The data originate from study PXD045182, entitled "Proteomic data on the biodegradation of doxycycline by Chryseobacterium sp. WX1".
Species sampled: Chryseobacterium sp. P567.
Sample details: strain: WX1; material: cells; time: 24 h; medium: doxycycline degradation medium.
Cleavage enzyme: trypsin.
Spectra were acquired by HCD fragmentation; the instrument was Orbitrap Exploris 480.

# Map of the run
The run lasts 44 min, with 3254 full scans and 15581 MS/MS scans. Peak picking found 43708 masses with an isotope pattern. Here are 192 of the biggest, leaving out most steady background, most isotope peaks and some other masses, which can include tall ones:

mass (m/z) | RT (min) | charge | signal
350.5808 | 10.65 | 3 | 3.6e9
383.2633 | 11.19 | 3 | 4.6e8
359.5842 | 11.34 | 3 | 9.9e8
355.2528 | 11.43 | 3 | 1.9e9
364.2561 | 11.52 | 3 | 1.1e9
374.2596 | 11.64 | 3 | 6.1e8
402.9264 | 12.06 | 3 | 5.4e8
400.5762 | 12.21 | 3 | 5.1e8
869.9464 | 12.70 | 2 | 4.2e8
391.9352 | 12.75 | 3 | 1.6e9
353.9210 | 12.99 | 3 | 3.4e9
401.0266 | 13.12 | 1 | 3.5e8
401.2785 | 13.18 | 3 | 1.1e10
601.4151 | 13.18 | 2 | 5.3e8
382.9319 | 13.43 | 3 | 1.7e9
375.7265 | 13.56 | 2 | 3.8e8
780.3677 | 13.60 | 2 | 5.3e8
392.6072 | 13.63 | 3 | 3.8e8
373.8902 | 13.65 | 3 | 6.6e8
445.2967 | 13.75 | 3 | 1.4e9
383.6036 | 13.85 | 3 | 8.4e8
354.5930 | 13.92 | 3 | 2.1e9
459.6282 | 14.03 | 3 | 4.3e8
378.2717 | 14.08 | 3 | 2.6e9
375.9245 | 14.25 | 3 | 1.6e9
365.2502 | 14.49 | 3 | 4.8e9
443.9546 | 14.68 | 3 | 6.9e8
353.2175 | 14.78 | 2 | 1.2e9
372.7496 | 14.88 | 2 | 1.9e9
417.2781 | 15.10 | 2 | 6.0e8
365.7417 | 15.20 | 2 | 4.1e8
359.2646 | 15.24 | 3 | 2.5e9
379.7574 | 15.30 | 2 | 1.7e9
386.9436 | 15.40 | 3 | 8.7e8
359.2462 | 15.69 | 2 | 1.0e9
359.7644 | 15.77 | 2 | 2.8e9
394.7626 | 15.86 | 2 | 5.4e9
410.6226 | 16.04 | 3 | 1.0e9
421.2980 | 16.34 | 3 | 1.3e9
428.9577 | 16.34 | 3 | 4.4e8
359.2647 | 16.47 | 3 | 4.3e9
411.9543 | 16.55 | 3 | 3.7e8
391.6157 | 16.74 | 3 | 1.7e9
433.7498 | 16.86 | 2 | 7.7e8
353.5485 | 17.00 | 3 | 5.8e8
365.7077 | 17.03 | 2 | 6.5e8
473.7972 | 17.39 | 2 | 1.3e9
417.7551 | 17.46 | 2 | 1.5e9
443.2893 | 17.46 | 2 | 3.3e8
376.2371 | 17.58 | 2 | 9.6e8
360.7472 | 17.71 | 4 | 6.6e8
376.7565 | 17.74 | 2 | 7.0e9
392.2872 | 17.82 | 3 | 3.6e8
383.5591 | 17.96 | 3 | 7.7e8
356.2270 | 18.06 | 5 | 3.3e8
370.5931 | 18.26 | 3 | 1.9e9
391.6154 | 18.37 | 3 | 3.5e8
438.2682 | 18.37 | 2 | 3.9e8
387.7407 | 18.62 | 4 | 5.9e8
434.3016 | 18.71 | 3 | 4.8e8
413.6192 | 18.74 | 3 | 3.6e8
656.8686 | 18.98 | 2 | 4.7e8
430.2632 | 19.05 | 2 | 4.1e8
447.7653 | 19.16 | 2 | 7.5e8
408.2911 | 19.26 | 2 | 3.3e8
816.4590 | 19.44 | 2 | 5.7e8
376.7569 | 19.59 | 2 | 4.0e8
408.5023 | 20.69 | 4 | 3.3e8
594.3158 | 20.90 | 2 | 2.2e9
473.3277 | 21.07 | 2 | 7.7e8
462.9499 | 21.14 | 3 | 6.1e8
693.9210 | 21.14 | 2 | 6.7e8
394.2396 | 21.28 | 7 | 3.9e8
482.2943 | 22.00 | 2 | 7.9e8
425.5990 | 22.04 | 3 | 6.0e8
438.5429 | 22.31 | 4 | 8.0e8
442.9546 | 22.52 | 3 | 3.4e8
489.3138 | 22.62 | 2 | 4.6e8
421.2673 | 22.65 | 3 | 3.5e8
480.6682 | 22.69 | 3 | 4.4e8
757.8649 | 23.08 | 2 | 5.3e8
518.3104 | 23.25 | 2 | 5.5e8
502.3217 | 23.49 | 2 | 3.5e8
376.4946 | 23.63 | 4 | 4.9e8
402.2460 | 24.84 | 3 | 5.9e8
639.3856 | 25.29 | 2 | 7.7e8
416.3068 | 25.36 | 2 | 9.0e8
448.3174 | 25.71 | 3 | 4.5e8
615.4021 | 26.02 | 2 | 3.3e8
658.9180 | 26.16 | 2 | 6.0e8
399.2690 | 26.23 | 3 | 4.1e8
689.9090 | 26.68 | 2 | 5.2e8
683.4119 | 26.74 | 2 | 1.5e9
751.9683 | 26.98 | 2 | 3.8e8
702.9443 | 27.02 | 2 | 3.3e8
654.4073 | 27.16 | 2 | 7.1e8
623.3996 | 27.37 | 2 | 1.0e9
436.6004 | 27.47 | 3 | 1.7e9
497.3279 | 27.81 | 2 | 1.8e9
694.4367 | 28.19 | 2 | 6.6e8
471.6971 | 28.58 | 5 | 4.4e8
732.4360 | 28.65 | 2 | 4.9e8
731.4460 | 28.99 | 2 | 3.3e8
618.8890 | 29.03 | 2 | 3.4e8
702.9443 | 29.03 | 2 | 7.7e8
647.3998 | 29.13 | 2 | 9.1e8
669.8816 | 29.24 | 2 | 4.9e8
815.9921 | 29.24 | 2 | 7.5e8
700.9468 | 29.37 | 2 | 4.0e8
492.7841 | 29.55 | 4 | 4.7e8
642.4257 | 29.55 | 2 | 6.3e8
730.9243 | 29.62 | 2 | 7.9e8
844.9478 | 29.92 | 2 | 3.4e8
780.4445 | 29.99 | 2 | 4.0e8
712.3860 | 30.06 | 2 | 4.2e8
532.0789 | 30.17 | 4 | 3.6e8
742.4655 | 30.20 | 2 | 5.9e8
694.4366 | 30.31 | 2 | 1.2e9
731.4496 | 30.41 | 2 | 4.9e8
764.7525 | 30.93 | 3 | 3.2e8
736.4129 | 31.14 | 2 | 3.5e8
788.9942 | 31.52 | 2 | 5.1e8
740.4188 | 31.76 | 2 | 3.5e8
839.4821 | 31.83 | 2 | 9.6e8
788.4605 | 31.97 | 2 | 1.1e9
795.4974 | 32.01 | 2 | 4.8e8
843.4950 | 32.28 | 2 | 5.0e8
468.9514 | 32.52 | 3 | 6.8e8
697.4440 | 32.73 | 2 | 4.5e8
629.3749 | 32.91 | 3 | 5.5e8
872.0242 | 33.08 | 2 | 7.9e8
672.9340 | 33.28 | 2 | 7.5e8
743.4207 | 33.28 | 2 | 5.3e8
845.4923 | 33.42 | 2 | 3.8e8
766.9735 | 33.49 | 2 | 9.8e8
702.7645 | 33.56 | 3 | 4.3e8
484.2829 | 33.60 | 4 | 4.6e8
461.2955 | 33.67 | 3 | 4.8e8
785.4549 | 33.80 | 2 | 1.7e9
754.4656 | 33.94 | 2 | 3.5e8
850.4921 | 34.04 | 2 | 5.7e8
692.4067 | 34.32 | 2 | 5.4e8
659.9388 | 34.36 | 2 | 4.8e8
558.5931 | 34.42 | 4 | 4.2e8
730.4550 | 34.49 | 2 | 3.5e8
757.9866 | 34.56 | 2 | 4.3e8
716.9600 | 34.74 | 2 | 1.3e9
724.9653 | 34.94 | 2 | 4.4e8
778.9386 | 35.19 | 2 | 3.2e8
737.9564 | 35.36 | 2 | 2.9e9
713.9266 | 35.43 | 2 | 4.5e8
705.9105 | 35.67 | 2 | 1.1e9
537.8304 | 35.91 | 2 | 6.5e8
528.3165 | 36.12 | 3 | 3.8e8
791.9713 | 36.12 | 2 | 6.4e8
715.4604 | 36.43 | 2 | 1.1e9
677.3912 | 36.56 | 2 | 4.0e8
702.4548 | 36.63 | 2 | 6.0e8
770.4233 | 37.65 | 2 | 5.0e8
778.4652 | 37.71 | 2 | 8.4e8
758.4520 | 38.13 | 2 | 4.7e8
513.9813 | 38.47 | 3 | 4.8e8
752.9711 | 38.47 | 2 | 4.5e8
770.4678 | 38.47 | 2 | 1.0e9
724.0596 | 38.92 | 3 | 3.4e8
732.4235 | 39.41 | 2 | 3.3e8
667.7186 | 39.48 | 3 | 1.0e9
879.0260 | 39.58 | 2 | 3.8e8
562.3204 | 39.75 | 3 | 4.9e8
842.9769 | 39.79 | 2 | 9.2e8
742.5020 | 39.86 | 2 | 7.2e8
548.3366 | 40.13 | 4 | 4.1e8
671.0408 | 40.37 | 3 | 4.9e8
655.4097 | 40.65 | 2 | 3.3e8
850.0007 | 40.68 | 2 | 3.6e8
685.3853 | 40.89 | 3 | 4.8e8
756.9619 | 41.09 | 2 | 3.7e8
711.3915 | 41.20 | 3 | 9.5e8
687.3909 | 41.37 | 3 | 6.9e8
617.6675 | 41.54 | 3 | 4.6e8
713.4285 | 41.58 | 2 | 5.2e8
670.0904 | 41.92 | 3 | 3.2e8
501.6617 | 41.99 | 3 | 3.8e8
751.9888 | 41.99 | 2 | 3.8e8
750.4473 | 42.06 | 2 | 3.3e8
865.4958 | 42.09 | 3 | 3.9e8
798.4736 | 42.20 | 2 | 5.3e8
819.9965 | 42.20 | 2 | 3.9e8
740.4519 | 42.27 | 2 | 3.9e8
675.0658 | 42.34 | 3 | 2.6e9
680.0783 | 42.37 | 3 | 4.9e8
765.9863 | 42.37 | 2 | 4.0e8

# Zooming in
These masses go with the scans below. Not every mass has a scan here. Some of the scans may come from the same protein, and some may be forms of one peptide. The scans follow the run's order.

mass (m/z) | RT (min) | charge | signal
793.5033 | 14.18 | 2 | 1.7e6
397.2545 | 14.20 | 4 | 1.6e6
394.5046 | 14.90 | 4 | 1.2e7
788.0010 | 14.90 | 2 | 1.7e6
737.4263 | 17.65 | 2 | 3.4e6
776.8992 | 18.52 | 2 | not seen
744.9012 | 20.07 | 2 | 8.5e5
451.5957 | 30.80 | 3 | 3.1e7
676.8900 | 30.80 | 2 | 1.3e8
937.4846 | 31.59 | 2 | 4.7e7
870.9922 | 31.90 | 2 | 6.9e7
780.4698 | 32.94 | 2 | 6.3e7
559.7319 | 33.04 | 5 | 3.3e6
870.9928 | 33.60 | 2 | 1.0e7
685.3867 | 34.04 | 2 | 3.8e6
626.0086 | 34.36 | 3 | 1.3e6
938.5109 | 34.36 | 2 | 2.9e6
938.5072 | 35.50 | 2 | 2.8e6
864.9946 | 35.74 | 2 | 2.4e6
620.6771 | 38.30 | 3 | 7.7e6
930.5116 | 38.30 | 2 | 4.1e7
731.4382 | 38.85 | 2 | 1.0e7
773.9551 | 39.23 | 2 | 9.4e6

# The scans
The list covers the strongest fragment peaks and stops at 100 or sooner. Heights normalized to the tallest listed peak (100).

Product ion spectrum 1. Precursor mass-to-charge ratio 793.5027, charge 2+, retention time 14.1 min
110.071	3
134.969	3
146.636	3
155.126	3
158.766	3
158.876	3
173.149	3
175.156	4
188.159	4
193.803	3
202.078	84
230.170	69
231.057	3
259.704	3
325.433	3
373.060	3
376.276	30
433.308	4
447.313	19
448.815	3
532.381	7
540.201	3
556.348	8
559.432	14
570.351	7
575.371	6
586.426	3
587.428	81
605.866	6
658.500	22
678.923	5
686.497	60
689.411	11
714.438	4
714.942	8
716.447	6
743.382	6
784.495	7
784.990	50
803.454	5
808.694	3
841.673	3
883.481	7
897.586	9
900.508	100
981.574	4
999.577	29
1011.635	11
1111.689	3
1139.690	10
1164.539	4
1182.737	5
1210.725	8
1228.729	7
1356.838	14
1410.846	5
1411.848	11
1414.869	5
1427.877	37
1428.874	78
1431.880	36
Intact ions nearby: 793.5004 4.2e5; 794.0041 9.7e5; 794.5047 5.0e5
Explained peaks:
| m/z | ion |
|---|---|
| 230.170 | whole tag |
| 376.276 | y1+ |
| 447.313 | y2+ |
| 559.432 | a1+ |
| 570.351 | b6++ |
| 575.371 | y3+ |
| 587.428 | b1+ |
| 605.866 | b7++ |
| 658.500 | a2+ |
| 686.497 | b2+ |
| 689.411 | y4+ |
| 784.495 | p-H2O++ |
| 784.990 | p-NH3++ |
| 803.454 | y5+ |
| 883.481 | y6-NH3+ |
| 897.586 | b4+ |
| 900.508 | y6+ |
| 999.577 | y7+ |
| 1011.635 | b5+ |
| 1139.690 | b6+ |
| 1182.737 | a7+ |
| 1210.725 | b7+ |
Proposed peptide: [+229.1629]-K[+229.1629]VPNNQAK[+229.1629] (prob. 99%)

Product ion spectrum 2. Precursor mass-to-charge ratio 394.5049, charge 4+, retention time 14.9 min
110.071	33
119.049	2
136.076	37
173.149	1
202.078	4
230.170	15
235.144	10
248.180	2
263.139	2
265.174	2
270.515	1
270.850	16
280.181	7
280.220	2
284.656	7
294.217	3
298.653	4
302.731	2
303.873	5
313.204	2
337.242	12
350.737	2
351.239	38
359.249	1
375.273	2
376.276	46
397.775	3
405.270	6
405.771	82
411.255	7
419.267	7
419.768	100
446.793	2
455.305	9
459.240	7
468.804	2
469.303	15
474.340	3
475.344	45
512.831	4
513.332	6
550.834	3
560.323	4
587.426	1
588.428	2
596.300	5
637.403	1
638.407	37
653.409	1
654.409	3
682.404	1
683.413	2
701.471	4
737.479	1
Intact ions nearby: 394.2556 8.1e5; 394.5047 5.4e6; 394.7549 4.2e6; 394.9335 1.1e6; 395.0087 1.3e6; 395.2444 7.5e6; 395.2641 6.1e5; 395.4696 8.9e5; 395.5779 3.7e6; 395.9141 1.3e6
Explained peaks:
| m/z | ion |
|---|---|
| 110.071 | Imm-H |
| 136.076 | Imm-Y |
| 230.170 | whole tag |
| 235.144 | int(VY-CO) |
| 263.139 | int(VY) |
| 280.181 | b3+++ |
| 294.217 | b1++ |
| 313.204 | b4+++ |
| 351.239 | b2++ |
| 359.249 | y1-NH3+ |
| 376.276 | y1+ |
| 411.255 | b3-NH3++ |
| 419.768 | b3++ |
| 469.303 | b4++ |
| 475.344 | y2+ |
| 550.834 | b5++ |
| 587.426 | b1+ |
| 638.407 | y3+ |
| 701.471 | b2+ |
| 737.479 | y4+ |
Proposed peptide: [+229.1629]-K[+229.1629]NHVYVK[+229.1629] (prob. 99%)

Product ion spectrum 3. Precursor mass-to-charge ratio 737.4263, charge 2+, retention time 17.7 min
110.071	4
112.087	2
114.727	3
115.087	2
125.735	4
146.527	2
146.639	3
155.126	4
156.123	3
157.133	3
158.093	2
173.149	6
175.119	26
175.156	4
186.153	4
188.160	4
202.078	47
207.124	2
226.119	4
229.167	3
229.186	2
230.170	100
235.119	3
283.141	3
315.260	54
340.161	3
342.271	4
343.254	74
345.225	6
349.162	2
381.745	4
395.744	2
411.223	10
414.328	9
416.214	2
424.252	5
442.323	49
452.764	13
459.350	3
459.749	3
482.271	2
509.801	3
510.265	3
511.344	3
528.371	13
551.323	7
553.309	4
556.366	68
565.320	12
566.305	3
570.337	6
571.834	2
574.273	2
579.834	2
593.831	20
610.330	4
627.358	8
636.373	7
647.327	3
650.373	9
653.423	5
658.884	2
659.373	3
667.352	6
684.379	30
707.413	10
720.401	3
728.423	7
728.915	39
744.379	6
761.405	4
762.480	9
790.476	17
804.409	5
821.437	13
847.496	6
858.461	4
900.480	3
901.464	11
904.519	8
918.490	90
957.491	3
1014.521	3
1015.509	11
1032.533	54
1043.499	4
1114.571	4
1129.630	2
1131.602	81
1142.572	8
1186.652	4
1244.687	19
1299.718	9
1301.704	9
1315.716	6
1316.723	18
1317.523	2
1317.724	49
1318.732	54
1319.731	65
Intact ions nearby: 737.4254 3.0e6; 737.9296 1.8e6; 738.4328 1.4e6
Explained peaks:
| m/z | ion |
|---|---|
| 110.071 | Imm-H |
| 112.087 | Imm-R-NH3 |
| 158.093 | y1-NH3+ |
| 175.119 | y1+ |
| 207.124 | int(PH-CO) |
| 226.119 | int(PQ) |
| 230.170 | whole tag |
| 235.119 | int(PH) |
| 283.141 | int(GPQ) |
| 315.260 | a1+ |
| 340.161 | int(GGPQ) |
| 343.254 | b1+ |
| 345.225 | y3+ |
| 349.162 | int(NPH) |
| 411.223 | y8++ |
| 414.328 | a2+ |
| 424.252 | b6++ |
| 442.323 | b2+ |
| 452.764 | b7++ |
| 459.749 | y9++ |
| 528.371 | a3+ |
| 553.309 | y5-NH3+ |
| 556.366 | b3+ |
| 565.320 | b9++ |
| 566.305 | y11++ |
| 570.337 | y5+ |
| 574.273 | int(PHGGPQ) |
| 593.831 | b10++ |
| 610.330 | y6-NH3+ |
| 627.358 | y6+ |
| 650.373 | b11++ |
| 653.423 | b4+ |
| 667.352 | y7-NH3+ |
| 684.379 | y7+ |
| 728.423 | p-H2O++ |
| 728.915 | p-NH3++ |
| 762.480 | a5+ |
| 790.476 | b5+ |
| 804.409 | y8-NH3+ |
| 821.437 | y8+ |
| 847.496 | b6+ |
| 901.464 | y9-NH3+ |
| 904.519 | b7+ |
| 918.490 | y9+ |
| 1015.509 | y10-NH3+ |
| 1032.533 | y10+ |
| 1114.571 | y11-NH3+ |
| 1129.630 | b9+ |
| 1131.602 | y11+ |
| 1186.652 | b10+ |
Proposed peptide: [+229.1629]-IVNPHGGPQGIR (prob. 99%)

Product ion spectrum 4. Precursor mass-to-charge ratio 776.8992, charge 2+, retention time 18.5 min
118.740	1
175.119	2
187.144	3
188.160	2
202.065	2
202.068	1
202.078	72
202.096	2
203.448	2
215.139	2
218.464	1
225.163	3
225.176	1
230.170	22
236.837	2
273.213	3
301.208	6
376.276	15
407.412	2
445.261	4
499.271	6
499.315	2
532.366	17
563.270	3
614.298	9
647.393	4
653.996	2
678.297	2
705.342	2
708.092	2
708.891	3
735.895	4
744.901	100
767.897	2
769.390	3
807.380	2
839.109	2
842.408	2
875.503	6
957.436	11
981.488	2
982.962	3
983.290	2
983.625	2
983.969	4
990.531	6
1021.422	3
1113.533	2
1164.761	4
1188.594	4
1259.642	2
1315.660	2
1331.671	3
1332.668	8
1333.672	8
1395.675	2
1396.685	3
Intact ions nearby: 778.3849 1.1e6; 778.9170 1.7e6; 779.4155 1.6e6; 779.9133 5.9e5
Explained peaks:
| m/z | ion |
|---|---|
| 230.170 | whole tag |
| 273.213 | a1+ |
| 301.208 | b1+ |
| 376.276 | y1+ |
| 499.271 | b3-CH4SO+ |
| 532.366 | y3+ |
| 563.270 | b3+ |
| 614.298 | b4-CH4SO+ |
| 647.393 | y4+ |
| 678.297 | b4+ |
| 744.901 | p-CH4SO++ |
| 767.897 | p-H2O++ |
| 842.408 | b6-CH4SO+ |
| 875.503 | y6+ |
| 957.436 | b7-CH4SO+ |
| 990.531 | y7+ |
| 1113.533 | b9-CH4SO+ |
| 1188.594 | y9-CH4SO+ |
Proposed peptide: [+229.1629]-AM[+15.9949]DDVEDGVK[+229.1629] (prob. 99%)

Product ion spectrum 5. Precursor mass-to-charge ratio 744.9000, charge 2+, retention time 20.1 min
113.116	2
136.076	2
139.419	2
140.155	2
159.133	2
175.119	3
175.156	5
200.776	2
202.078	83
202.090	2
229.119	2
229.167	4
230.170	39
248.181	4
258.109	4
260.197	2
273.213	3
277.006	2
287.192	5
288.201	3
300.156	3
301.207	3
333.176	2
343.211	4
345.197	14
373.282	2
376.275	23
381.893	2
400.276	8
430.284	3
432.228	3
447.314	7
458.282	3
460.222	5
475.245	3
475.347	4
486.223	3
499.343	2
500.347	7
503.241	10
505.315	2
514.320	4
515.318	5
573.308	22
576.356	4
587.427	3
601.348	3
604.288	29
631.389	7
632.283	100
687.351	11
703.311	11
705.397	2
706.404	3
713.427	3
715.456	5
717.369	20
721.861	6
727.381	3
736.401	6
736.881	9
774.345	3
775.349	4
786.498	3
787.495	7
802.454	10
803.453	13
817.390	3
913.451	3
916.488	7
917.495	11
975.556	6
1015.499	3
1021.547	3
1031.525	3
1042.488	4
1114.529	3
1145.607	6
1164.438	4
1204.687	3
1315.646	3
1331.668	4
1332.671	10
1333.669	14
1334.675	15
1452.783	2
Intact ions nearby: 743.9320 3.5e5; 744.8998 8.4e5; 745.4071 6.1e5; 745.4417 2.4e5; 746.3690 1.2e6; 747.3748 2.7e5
Explained peaks:
| m/z | ion |
|---|---|
| 230.170 | whole tag |
| 345.197 | b1+ |
| 376.275 | y1+ |
| 430.284 | a2+ |
| 447.314 | y2+ |
| 458.282 | b2+ |
| 573.308 | b3+ |
| 576.356 | y3+ |
| 687.351 | b4+ |
| 705.397 | y4+ |
| 802.454 | y5+ |
| 913.451 | b6+ |
| 916.488 | y6+ |
| 1031.525 | y7+ |
| 1042.488 | b7+ |
Proposed peptide: [+229.1629]-DLDNPEEAK[+229.1629] (prob. 99%)

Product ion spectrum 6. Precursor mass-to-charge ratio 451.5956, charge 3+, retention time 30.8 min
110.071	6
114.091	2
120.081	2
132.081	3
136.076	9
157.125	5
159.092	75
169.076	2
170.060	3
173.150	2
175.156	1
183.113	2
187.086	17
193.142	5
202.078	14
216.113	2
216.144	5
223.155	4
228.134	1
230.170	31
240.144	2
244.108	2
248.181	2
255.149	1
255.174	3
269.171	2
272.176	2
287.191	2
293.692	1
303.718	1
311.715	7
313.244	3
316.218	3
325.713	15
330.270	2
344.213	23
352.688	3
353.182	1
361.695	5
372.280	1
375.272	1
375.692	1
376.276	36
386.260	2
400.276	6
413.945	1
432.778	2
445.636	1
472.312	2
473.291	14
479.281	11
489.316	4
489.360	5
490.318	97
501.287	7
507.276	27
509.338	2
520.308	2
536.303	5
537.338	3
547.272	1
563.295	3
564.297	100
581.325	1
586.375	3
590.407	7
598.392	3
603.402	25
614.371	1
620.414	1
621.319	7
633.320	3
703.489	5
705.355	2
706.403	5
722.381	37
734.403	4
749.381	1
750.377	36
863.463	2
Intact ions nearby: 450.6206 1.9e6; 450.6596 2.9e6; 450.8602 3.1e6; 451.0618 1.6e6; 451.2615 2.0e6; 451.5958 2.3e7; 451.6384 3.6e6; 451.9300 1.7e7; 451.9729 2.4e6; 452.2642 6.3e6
Explained peaks:
| m/z | ion |
|---|---|
| 136.076 | Imm-Y |
| 159.092 | Imm-W |
| 216.113 | int(GW-CO) |
| 228.134 | int(LN) |
| 230.170 | whole tag |
| 244.108 | int(GW) |
| 293.692 | y3-NH3++ |
| 316.218 | a1+ |
| 344.213 | b1+ |
| 376.276 | y1+ |
| 473.291 | y2-NH3+ |
| 479.281 | a2+ |
| 490.318 | y2+ |
| 507.276 | b2+ |
| 536.303 | a3+ |
| 547.272 | b3-NH3+ |
| 564.297 | b3+ |
| 586.375 | y3-NH3+ |
| 603.402 | y3+ |
| 722.381 | a4+ |
| 750.377 | b4+ |
| 863.463 | b5+ |
Proposed peptide: [+229.1629]-NYGWLNK[+229.1629] (prob. 99%)

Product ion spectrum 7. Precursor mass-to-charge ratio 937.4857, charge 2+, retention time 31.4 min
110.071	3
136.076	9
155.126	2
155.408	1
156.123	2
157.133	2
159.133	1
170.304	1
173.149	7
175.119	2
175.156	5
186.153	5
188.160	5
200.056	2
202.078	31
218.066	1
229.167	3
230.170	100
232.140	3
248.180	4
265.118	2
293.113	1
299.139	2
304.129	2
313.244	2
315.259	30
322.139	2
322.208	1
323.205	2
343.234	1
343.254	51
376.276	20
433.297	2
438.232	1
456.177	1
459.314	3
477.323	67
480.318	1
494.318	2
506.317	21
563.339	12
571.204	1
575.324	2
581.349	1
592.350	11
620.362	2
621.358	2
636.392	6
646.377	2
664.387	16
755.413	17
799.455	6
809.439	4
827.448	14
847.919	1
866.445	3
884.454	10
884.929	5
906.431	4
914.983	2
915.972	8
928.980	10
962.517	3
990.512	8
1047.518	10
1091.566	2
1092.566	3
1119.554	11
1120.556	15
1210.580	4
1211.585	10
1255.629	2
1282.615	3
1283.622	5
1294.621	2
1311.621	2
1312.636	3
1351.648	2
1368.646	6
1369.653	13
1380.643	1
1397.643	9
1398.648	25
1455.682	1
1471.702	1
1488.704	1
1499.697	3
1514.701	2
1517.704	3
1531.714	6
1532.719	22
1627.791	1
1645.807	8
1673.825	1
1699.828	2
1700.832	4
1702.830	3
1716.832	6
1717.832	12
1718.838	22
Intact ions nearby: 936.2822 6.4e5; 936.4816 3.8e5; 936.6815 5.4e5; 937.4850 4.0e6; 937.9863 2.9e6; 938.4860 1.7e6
Explained peaks:
| m/z | ion |
|---|---|
| 136.076 | Imm-Y |
| 230.170 | whole tag |
| 265.118 | int(TY) |
| 293.113 | int(YE) |
| 304.129 | int(YGT-H2O) |
| 315.259 | a1+ |
| 322.139 | int(YGT) |
| 343.254 | b1+ |
| 376.276 | y1+ |
| 456.177 | int(YYE) |
| 459.314 | y2-H2O+ |
| 477.323 | y2+ |
| 506.317 | b2+ |
| 563.339 | b3+ |
| 571.204 | int(YEYD) |
| 575.324 | y3-NH3+ |
| 592.350 | y3+ |
| 636.392 | a4+ |
| 646.377 | b4-H2O+ |
| 664.387 | b4+ |
| 755.413 | y4+ |
| 799.455 | a5+ |
| 809.439 | b5-H2O+ |
| 827.448 | b5+ |
| 866.445 | y5-H2O+ |
| 884.454 | y5+ |
| 962.517 | a6+ |
| 990.512 | b6+ |
| 1047.518 | y6+ |
| 1091.566 | a7+ |
| 1092.566 | a7+ iso1 |
| 1119.554 | b7+ |
| 1120.556 | b7+ iso1 |
| 1210.580 | y7+ |
| 1282.615 | b8+ |
| 1283.622 | b8+ iso1 |
| 1311.621 | y8+ |
| 1368.646 | y9+ |
| 1369.653 | a9+ |
| 1397.643 | b9+ |
| 1531.714 | y10+ |
Proposed peptide: [+229.1629]-LYGTYYEYDTK[+229.1629] (prob. 99%)

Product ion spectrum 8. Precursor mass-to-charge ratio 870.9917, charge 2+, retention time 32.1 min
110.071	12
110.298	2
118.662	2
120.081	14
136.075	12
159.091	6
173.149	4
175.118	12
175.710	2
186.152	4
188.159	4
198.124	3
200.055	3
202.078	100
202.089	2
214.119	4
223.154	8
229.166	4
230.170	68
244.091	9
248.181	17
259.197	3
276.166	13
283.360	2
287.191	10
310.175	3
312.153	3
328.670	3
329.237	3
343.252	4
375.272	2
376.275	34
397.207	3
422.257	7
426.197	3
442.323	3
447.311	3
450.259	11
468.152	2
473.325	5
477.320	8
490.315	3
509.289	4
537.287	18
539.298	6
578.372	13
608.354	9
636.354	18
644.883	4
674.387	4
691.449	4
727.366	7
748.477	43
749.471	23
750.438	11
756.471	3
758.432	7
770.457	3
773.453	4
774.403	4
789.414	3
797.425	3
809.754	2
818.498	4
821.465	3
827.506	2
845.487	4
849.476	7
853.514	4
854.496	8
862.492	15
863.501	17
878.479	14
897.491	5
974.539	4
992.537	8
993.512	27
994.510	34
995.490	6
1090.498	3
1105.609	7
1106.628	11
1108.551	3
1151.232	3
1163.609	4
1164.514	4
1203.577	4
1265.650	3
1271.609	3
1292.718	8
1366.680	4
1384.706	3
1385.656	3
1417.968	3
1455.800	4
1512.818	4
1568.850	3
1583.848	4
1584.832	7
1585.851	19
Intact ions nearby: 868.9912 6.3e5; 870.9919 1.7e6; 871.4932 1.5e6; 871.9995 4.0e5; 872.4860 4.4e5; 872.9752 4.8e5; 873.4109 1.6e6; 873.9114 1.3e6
Explained peaks:
| m/z | ion |
|---|---|
| 136.075 | Imm-Y |
| 230.170 | whole tag |
| 259.197 | a1+ |
| 287.191 | b1+ |
| 376.275 | y1+ |
| 422.257 | a2+ |
| 450.259 | b2+ |
| 477.320 | y2+ |
| 509.289 | a3+ |
| 537.287 | b3+ |
| 578.372 | y3+ |
| 608.354 | a4+ |
| 636.354 | b4+ |
| 691.449 | y4+ |
| 748.477 | y5+ |
| 845.487 | y6-H2O+ |
| 862.492 | p-NH3++ |
| 863.501 | y6+ |
| 878.479 | b6+ |
| 974.539 | y7-H2O+ |
| 992.537 | y7+ |
| 993.512 | b7+ |
| 1105.609 | y8+ |
| 1163.609 | b9+ |
Proposed peptide: [+229.1629]-GYSVLEN[+0.9840]GLTTK[+229.1629] (prob. 99%)

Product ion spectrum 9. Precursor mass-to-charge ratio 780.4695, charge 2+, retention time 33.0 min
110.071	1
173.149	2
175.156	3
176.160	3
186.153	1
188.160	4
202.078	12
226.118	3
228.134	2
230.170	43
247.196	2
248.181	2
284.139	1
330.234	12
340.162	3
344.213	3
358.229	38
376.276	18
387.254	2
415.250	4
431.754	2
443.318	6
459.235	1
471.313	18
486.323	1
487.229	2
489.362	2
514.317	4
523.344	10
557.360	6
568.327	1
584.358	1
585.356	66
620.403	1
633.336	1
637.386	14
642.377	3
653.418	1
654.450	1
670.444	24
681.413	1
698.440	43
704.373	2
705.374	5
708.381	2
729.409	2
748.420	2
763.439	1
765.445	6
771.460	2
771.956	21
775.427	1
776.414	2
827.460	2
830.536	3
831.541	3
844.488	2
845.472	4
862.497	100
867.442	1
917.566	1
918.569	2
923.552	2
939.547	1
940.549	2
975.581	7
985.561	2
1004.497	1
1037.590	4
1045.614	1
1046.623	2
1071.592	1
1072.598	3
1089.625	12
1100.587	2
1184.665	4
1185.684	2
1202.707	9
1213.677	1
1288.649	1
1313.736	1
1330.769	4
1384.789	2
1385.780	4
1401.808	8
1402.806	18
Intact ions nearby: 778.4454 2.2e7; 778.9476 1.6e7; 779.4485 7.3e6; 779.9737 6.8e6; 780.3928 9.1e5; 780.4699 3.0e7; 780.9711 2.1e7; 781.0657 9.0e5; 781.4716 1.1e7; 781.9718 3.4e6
Explained peaks:
| m/z | ion |
|---|---|
| 226.118 | int(PQ) |
| 228.134 | int(IN) |
| 230.170 | whole tag |
| 330.234 | a1+ |
| 340.162 | int(PQN) |
| 358.229 | b1+ |
| 376.276 | y1+ |
| 431.754 | y5++ |
| 443.318 | a2+ |
| 471.313 | b2+ |
| 487.229 | int(PQNF) |
| 523.344 | y2+ |
| 557.360 | a3+ |
| 568.327 | b3-NH3+ |
| 585.356 | b3+ |
| 637.386 | y3+ |
| 670.444 | a4+ |
| 681.413 | b4-NH3+ |
| 698.440 | b4+ |
| 748.420 | y4-NH3+ |
| 765.445 | y4+ |
| 771.460 | p-H2O++ |
| 771.956 | p-NH3++ |
| 845.472 | y5-NH3+ |
| 862.497 | y5+ |
| 923.552 | b6+ |
| 975.581 | y6+ |
| 1037.590 | b7+ |
| 1072.598 | y7-NH3+ |
| 1089.625 | y7+ |
| 1184.665 | b8+ |
| 1185.684 | y8-NH3+ |
| 1202.707 | y8+ |
Proposed peptide: [+229.1629]-QINIPQNFK[+229.1629] (prob. 99%)

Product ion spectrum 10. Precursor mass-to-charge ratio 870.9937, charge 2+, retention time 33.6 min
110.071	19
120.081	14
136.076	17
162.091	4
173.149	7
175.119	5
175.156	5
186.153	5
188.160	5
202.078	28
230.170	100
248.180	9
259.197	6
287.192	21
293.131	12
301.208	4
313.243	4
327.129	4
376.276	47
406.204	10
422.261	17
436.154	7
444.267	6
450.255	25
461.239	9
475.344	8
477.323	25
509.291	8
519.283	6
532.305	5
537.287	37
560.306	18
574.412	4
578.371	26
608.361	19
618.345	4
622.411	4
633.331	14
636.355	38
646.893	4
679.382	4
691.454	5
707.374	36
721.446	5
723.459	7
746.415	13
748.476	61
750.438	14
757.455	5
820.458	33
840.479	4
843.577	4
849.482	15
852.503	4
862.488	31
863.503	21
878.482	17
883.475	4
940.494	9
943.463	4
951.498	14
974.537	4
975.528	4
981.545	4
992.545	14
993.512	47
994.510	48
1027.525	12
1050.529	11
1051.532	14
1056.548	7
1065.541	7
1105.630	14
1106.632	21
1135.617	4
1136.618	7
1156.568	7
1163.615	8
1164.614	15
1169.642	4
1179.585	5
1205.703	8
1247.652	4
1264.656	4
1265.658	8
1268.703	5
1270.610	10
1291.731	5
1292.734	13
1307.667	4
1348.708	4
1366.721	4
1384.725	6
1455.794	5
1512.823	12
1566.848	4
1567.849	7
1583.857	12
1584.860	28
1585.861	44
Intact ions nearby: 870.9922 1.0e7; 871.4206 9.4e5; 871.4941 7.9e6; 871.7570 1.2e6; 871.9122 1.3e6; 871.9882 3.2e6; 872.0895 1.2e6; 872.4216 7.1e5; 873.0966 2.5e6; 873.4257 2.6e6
Same precursor as scan 8. Recurring here: that scan's y1+, y2+, y3+, y4+, y5+, y6+, y7+ and y8+.
Explained peaks:
| m/z | ion |
|---|---|
| 136.076 | Imm-Y |
| 230.170 | whole tag |
| 259.197 | a1+ |
| 287.192 | b1+ |
| 376.276 | y1+ |
| 422.261 | a2+ |
| 450.255 | b2+ |
| 477.323 | y2+ |
| 509.291 | a3+ |
| 537.287 | b3+ |
| 578.371 | y3+ |
| 608.361 | a4+ |
| 618.345 | b4-H2O+ |
| 636.355 | b4+ |
| 691.454 | y4+ |
| 748.476 | y5+ |
| 863.503 | y6+ |
| 878.482 | b6+ |
| 974.537 | y7-H2O+ |
| 975.528 | y7-NH3+ |
| 992.545 | y7+ |
| 993.512 | b7+ |
| 994.510 | b7+ iso1 |
| 1050.529 | b8+ |
| 1051.532 | b8+ iso1 |
| 1105.630 | y8+ |
| 1135.617 | a9+ |
| 1163.615 | b9+ |
| 1264.656 | b10+ |
| 1291.731 | y10+ |
Proposed peptide: [+229.1629]-GYSVLEN[+0.9840]GLTTK[+229.1629] (prob. 99%)

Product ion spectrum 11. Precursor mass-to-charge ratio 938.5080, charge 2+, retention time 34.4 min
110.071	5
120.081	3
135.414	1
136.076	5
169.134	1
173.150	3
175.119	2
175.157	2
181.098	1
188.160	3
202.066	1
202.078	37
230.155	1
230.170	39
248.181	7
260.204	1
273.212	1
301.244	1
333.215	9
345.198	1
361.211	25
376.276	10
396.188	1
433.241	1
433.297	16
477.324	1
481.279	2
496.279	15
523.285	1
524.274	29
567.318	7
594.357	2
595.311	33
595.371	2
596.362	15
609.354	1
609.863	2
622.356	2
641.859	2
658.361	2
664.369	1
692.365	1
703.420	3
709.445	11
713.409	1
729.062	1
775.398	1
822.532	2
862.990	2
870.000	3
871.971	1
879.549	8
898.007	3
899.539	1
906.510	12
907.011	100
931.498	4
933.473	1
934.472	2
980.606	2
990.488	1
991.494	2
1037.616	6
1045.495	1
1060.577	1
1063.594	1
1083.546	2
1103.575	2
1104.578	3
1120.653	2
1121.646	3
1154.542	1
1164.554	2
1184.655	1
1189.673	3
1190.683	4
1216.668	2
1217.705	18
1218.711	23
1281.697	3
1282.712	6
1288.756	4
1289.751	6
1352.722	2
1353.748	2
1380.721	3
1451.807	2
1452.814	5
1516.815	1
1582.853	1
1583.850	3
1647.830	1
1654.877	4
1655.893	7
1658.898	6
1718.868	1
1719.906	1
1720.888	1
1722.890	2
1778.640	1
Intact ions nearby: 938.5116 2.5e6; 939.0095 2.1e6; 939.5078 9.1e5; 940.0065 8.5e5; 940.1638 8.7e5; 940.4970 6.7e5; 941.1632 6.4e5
Explained peaks:
| m/z | ion |
|---|---|
| 136.076 | Imm-Y |
| 230.170 | whole tag |
| 333.215 | a1+ |
| 361.211 | b1+ |
| 376.276 | y1+ |
| 433.297 | y2+ |
| 496.279 | a2+ |
| 524.274 | b2+ |
| 567.318 | a3+ |
| 595.311 | b3+ |
| 596.362 | y3+ |
| 664.369 | a4+ |
| 692.365 | b4+ |
| 709.445 | y4+ |
| 775.398 | b5-CH4SO+ |
| 822.532 | y5+ |
| 879.549 | y6+ |
| 906.510 | p-CH4SO++ |
| 933.473 | b7-CH4SO+ |
| 980.606 | y7+ |
| 990.488 | b8-CH4SO+ |
| 1037.616 | y8+ |
| 1103.575 | b9-CH4SO+ |
| 1104.578 | b9-CH4SO+ iso1 |
| 1120.653 | y9-CH4SO+ |
| 1184.655 | y9+ |
| 1216.668 | b10-CH4SO+ |
| 1217.705 | y10-CH4SO+ |
| 1218.711 | y10-CH4SO+ iso1 |
| 1281.697 | y10+ |
| 1451.807 | y12-CH4SO+ |
Proposed peptide: [+229.1629]-MYAPM[+15.9949]GTGILYGK[+229.1629] (prob. 99%)

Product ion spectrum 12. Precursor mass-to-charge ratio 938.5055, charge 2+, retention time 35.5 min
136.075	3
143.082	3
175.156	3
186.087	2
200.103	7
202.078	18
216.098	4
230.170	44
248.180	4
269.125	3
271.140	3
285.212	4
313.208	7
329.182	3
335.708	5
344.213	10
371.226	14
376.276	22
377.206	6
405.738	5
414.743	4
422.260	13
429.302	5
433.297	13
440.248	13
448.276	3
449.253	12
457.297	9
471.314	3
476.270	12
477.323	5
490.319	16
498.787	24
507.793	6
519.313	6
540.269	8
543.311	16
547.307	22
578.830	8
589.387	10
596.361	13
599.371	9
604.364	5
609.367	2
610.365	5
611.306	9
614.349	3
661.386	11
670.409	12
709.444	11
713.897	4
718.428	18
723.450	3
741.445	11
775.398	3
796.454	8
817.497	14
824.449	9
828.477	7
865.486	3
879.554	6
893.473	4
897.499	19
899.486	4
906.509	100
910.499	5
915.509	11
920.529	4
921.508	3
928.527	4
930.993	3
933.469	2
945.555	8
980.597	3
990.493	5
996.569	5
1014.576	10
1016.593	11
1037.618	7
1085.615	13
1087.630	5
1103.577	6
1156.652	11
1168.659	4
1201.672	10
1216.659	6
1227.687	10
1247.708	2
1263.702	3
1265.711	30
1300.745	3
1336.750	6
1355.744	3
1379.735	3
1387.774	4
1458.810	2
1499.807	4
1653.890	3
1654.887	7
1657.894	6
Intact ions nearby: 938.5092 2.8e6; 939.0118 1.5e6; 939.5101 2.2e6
Same precursor as scan 11. A modification may sit on another residue here, which would move the fragments between the two sites. The peaks in common include that scan's y1+, y2+, y3+, y4+, y6+, y7+ and y8+.
Explained peaks:
| m/z | ion |
|---|---|
| 136.075 | Imm-Y |
| 230.170 | whole tag |
| 376.276 | y1+ |
| 377.206 | b1+ |
| 433.297 | y2+ |
| 476.270 | b2-CH4SO+ |
| 519.313 | y8++ |
| 540.269 | b2+ |
| 547.307 | b3-CH4SO+ |
| 596.361 | y3+ |
| 611.306 | b3+ |
| 709.444 | y4+ |
| 775.398 | b5-CH4SO+ |
| 879.554 | y6+ |
| 906.509 | p-CH4SO++ |
| 933.469 | b7-CH4SO+ |
| 980.597 | y7+ |
| 990.493 | b8-CH4SO+ |
| 1037.618 | y8+ |
| 1103.577 | b9-CH4SO+ |
| 1168.659 | y9+ |
| 1216.659 | b10-CH4SO+ |
| 1247.708 | y10-H2O+ |
| 1265.711 | y10+ |
| 1336.750 | y11+ |
| 1499.807 | y12+ |
Proposed peptide: [+229.1629]-M[+15.9949]YAPMGTGILYGK[+229.1629] (prob. 99%)

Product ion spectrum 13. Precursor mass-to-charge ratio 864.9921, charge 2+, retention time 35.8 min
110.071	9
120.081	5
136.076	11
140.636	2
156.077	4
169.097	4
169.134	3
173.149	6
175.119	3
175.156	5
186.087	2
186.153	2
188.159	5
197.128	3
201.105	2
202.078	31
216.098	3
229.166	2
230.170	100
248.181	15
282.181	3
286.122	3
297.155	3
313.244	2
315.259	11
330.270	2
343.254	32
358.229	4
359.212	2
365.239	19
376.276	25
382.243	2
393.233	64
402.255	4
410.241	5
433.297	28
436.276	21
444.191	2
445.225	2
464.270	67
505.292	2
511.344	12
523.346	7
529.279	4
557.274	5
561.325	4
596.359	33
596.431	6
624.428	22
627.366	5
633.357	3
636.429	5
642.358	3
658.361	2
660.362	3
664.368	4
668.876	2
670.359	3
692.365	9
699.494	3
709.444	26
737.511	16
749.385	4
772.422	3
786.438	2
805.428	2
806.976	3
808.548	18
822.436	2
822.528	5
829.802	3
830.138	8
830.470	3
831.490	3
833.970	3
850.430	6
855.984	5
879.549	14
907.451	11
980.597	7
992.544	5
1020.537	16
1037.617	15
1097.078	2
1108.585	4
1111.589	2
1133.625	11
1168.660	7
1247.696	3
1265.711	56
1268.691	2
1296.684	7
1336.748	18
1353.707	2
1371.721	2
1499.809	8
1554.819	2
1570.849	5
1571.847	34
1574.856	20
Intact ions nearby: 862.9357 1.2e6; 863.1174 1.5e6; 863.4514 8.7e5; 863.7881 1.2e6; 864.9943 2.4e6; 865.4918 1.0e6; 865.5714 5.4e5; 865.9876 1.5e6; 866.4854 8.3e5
Against scan 12, the neutral mass is about 147.03 Da lighter. Recurring here: that scan's y3+, y4+, y6+, y7+, y8+, y9+, y10+ and y11+. Moved by the same mass: scan 12's b2+ to 393.233 (b1+ here), b3+ to 464.270 (b2+ here).
Explained peaks:
| m/z | ion |
|---|---|
| 136.076 | Imm-Y |
| 169.097 | int(AP) |
| 216.098 | int(GTG) |
| 230.170 | whole tag |
| 286.122 | int(PMG) |
| 365.239 | a1+ |
| 376.276 | y1+ |
| 393.233 | b1+ |
| 433.297 | y2+ |
| 436.276 | a2+ |
| 444.191 | int(PMGTG) |
| 464.270 | b2+ |
| 557.274 | int(PMGTGI) |
| 561.325 | b3+ |
| 596.359 | y3+ |
| 633.357 | y10++ |
| 660.362 | y11-NH3++ |
| 664.368 | a4+ |
| 668.876 | y11++ |
| 692.365 | b4+ |
| 709.444 | y4+ |
| 749.385 | b5+ |
| 822.436 | a6+ |
| 822.528 | y5+ |
| 850.430 | b6+ |
| 855.984 | p-H2O++ |
| 879.549 | y6+ |
| 907.451 | b7+ |
| 980.597 | y7+ |
| 992.544 | a8+ |
| 1020.537 | b8+ |
| 1037.617 | y8+ |
| 1133.625 | b9+ |
| 1168.660 | y9+ |
| 1247.696 | y10-H2O+ |
| 1265.711 | y10+ |
| 1268.691 | a10+ |
| 1296.684 | b10+ |
| 1336.748 | y11+ |
| 1353.707 | b11+ |
Proposed peptide: [+229.1629]-YAPMGTGILYGK[+229.1629] (prob. 99%)

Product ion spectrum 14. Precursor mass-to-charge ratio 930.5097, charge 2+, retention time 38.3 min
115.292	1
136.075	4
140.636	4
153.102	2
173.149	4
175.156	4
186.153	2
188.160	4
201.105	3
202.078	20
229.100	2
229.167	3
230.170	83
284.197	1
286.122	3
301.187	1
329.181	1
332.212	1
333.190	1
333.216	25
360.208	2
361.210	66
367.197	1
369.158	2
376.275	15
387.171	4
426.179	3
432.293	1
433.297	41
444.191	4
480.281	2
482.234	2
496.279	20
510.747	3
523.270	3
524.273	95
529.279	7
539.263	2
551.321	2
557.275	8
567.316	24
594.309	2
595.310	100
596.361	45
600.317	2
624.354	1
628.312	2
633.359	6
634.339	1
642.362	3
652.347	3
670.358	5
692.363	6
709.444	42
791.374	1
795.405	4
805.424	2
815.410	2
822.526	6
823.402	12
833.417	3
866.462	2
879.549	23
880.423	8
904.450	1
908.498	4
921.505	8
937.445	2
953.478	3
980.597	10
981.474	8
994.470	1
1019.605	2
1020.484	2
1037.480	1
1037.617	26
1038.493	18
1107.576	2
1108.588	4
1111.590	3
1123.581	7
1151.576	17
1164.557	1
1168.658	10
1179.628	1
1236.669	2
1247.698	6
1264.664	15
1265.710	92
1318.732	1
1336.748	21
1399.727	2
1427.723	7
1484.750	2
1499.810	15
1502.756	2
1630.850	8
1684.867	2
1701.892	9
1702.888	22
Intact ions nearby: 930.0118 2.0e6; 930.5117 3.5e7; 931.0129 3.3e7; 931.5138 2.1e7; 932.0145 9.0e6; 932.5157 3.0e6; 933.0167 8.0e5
Relative to scan 12, this peptide measures about 15.99 Da lighter. The peaks in common include that scan's y4+, y6+, y7+, y8+, y9+, y10+, y11+ and y12+. Shifted by that mass: scan 12's b1+ to 361.210, b2+ to 524.273, b3+ to 595.310.
Explained peaks:
| m/z | ion |
|---|---|
| 136.075 | Imm-Y |
| 201.105 | int(PM-CO) |
| 229.100 | int(PM) |
| 230.170 | whole tag |
| 284.197 | int(GIL) |
| 286.122 | int(PMG) |
| 329.181 | int(GTGI) |
| 333.216 | a1+ |
| 361.210 | b1+ |
| 376.275 | y1+ |
| 387.171 | int(PMGT) |
| 433.297 | y2+ |
| 444.191 | int(PMGTG) |
| 496.279 | a2+ |
| 524.273 | b2+ |
| 557.275 | int(PMGTGI) |
| 567.316 | a3+ |
| 595.310 | b3+ |
| 596.361 | y3+ |
| 624.354 | y10-H2O++ |
| 633.359 | y10++ |
| 692.363 | b4+ |
| 709.444 | y4+ |
| 795.405 | a5+ |
| 822.526 | y5+ |
| 823.402 | b5+ |
| 879.549 | y6+ |
| 880.423 | b6+ |
| 921.505 | p-H2O++ |
| 953.478 | a7+ |
| 980.597 | y7+ |
| 981.474 | b7+ |
| 1019.605 | y8-H2O+ |
| 1020.484 | b8-H2O+ |
| 1037.617 | y8+ |
| 1038.493 | b8+ |
| 1123.581 | a9+ |
| 1151.576 | b9+ |
| 1168.658 | y9+ |
| 1236.669 | a10+ |
| 1247.698 | y10-H2O+ |
| 1264.664 | b10+ |
| 1265.710 | y10+ |
| 1318.732 | y11-H2O+ |
| 1336.748 | y11+ |
| 1399.727 | a11+ |
| 1427.723 | b11+ |
| 1484.750 | b12+ |
| 1499.810 | y12+ |
Proposed peptide: [+229.1629]-MYAPMGTGILYGK[+229.1629] (prob. 99%)

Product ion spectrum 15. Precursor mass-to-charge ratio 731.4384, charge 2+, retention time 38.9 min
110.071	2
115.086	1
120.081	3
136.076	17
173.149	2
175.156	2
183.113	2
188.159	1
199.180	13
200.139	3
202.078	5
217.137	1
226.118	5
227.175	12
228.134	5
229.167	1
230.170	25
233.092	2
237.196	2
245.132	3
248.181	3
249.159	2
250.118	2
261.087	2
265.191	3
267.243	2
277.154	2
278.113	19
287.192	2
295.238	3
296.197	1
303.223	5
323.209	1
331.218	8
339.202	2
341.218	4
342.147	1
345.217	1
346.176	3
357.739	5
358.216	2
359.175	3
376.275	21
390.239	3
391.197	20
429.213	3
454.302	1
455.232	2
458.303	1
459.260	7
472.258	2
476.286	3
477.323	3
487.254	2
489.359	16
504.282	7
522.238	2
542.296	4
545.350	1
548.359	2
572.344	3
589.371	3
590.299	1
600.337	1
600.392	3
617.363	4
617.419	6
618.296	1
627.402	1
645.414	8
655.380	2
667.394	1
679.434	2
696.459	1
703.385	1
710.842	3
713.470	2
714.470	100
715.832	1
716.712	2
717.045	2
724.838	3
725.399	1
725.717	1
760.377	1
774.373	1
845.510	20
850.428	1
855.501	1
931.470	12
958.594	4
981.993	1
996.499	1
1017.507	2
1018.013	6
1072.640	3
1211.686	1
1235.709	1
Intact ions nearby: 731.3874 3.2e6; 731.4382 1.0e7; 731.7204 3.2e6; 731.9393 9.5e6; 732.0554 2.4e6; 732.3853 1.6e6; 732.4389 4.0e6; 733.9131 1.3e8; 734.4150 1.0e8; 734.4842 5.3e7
Explained peaks:
| m/z | ion |
|---|---|
| 136.076 | Imm-Y |
| 199.180 | a2+ |
| 200.139 | int(NL-CO) |
| 217.137 | int(LM-CO) |
| 226.118 | int(PQ) |
| 227.175 | b2+ |
| 228.134 | int(NL) |
| 230.170 | whole tag |
| 245.132 | int(LM) |
| 249.159 | int(LY-CO) |
| 250.118 | int(YN-CO) |
| 277.154 | int(LY) |
| 278.113 | int(YN) |
| 339.202 | int(PQL) |
| 359.175 | int(NLM) |
| 376.275 | y1+ |
| 390.239 | b3+ |
| 391.197 | int(LYN) |
| 476.286 | a4+ |
| 487.254 | b4-NH3+ |
| 489.359 | y2+ |
| 504.282 | b4+ |
| 522.238 | int(YNLM) |
| 589.371 | a5+ |
| 600.337 | b5-NH3+ |
| 600.392 | y3-NH3+ |
| 617.363 | b5+ |
| 617.419 | y3+ |
| 696.459 | y4-H2O+ |
| 714.470 | y4+ |
| 845.510 | y5+ |
| 958.594 | y6+ |
| 1072.640 | y7+ |
| 1235.709 | y8+ |
Proposed peptide: LLYNLMPQLK[+229.1629] (prob. 99%)

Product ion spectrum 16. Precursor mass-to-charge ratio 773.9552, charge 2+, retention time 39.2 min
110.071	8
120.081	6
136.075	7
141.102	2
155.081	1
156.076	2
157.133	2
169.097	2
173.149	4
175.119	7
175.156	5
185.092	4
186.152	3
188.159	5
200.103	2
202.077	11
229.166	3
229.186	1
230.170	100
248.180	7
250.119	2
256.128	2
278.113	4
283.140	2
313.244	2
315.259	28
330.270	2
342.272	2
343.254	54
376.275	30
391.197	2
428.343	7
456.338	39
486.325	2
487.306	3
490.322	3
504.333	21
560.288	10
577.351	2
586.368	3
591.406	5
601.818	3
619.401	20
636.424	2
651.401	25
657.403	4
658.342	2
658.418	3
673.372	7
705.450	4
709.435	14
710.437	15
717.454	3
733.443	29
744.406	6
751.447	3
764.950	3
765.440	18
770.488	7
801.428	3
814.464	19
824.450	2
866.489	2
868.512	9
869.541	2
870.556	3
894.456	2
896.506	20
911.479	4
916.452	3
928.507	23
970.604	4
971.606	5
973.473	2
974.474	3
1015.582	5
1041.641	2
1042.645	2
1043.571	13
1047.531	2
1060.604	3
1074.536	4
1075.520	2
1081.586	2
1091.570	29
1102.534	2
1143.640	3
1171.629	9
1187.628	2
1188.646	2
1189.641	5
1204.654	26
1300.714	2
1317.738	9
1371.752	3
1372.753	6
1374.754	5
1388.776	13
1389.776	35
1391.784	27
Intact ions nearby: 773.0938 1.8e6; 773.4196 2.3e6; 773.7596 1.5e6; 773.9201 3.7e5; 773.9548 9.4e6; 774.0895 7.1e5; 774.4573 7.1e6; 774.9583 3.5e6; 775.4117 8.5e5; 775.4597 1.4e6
Explained peaks:
| m/z | ion |
|---|---|
| 120.081 | Imm-F |
| 136.075 | Imm-Y |
| 230.170 | whole tag |
| 250.119 | int(YN-CO) |
| 278.113 | int(YN) |
| 315.259 | a1+ |
| 343.254 | b1+ |
| 376.275 | y1+ |
| 391.197 | int(LYN) |
| 428.343 | a2+ |
| 456.338 | b2+ |
| 486.325 | y2-H2O+ |
| 487.306 | y2-NH3+ |
| 504.333 | y2+ |
| 591.406 | a3+ |
| 619.401 | b3+ |
| 651.401 | y3+ |
| 705.450 | a4+ |
| 733.443 | b4+ |
| 764.950 | p-H2O++ |
| 765.440 | p-NH3++ |
| 814.464 | y4+ |
| 868.512 | a5+ |
| 896.506 | b5+ |
| 911.479 | y5-NH3+ |
| 928.507 | y5+ |
| 1015.582 | a6+ |
| 1043.571 | b6+ |
| 1074.536 | y6-NH3+ |
| 1091.570 | y6+ |
| 1143.640 | a7+ |
| 1171.629 | b7+ |
| 1187.628 | y7-NH3+ |
| 1204.654 | y7+ |
Proposed peptide: [+229.1629]-LLYNYFQK[+229.1629] (prob. 99%)

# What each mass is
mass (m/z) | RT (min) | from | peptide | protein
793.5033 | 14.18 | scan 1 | [+229.1629]-K[+229.1629]VPNNQAK[+229.1629] | PspC domain-containing protein (A0AAD0YTD3)
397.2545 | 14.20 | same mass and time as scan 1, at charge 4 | [+229.1629]-K[+229.1629]VPNNQAK[+229.1629] | PspC domain-containing protein (A0AAD0YTD3)
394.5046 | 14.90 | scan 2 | [+229.1629]-K[+229.1629]NHVYVK[+229.1629] | S9 family peptidase (A0A411DM74)
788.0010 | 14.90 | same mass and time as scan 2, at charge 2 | [+229.1629]-K[+229.1629]NHVYVK[+229.1629] | S9 family peptidase (A0A411DM74)
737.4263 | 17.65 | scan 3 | [+229.1629]-IVNPHGGPQGIR | S9 family peptidase (A0A411DM74)
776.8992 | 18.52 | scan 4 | [+229.1629]-AM[+15.9949]DDVEDGVK[+229.1629] | S9 family peptidase (A0A411DM74)
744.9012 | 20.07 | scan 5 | [+229.1629]-DLDNPEEAK[+229.1629] | S9 family peptidase (A0A411DM74)
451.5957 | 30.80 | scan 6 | [+229.1629]-NYGWLNK[+229.1629] | S9 family peptidase (A0A411DM74)
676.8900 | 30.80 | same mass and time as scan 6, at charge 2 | [+229.1629]-NYGWLNK[+229.1629] | S9 family peptidase (A0A411DM74)
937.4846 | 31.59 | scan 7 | [+229.1629]-LYGTYYEYDTK[+229.1629] | S9 family peptidase (A0A411DM74)
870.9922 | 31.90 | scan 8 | [+229.1629]-GYSVLEN[+0.9840]GLTTK[+229.1629] | S9 family peptidase (A0A411DM74)
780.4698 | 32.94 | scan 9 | [+229.1629]-QINIPQNFK[+229.1629] | PspC domain-containing protein (A0AAD0YTD3)
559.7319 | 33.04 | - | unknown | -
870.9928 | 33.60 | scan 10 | [+229.1629]-GYSVLEN[+0.9840]GLTTK[+229.1629] | S9 family peptidase (A0A411DM74)
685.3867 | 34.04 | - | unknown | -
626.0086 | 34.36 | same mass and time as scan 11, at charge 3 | [+229.1629]-MYAPM[+15.9949]GTGILYGK[+229.1629] | Cysteine desulfurase (A0A0N0IWV9)
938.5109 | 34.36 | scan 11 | [+229.1629]-MYAPM[+15.9949]GTGILYGK[+229.1629] | Cysteine desulfurase (A0A0N0IWV9)
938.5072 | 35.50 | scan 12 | [+229.1629]-M[+15.9949]YAPMGTGILYGK[+229.1629] | Cysteine desulfurase (A0A0N0IWV9)
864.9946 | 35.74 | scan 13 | [+229.1629]-YAPMGTGILYGK[+229.1629] | Cysteine desulfurase (A0A0N0IWV9)
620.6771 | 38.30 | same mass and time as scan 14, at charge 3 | [+229.1629]-MYAPMGTGILYGK[+229.1629] | Cysteine desulfurase (A0A0N0IWV9)
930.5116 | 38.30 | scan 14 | [+229.1629]-MYAPMGTGILYGK[+229.1629] | Cysteine desulfurase (A0A0N0IWV9)
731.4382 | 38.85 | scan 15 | LLYNLMPQLK[+229.1629] | S9 family peptidase (A0A411DM74)
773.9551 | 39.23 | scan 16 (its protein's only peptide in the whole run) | [+229.1629]-LLYNYFQK[+229.1629] | DUF58 domain-containing protein (A0AAD0YZU6) (rests on one peptide)

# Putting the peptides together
- Scans 1 and 9: 2 peptides of PspC domain-containing protein (EG352_09200, A0AAD0YTD3, Chryseobacterium indologenes). These scans cover residues 371-379 and 534-541 of its 574 residues.
- Scans 2, 3, 4, 5, 6, 7, 8, 10 and 15: 8 peptides of S9 family peptidase (EU348_09810, A0A411DM74, Chryseobacterium indologenes). These scans cover residues 88-94, 114-120, 220-231, 374-384, 390-399, 438-449, 495-504 and 576-584 of its 667 residues.
- Scans 11, 12, 13 and 14: 2 peptides of Cysteine desulfurase (AOB46_08555, A0A0N0IWV9, Chryseobacterium indologenes). These scans cover residues 226-238 of its 406 residues.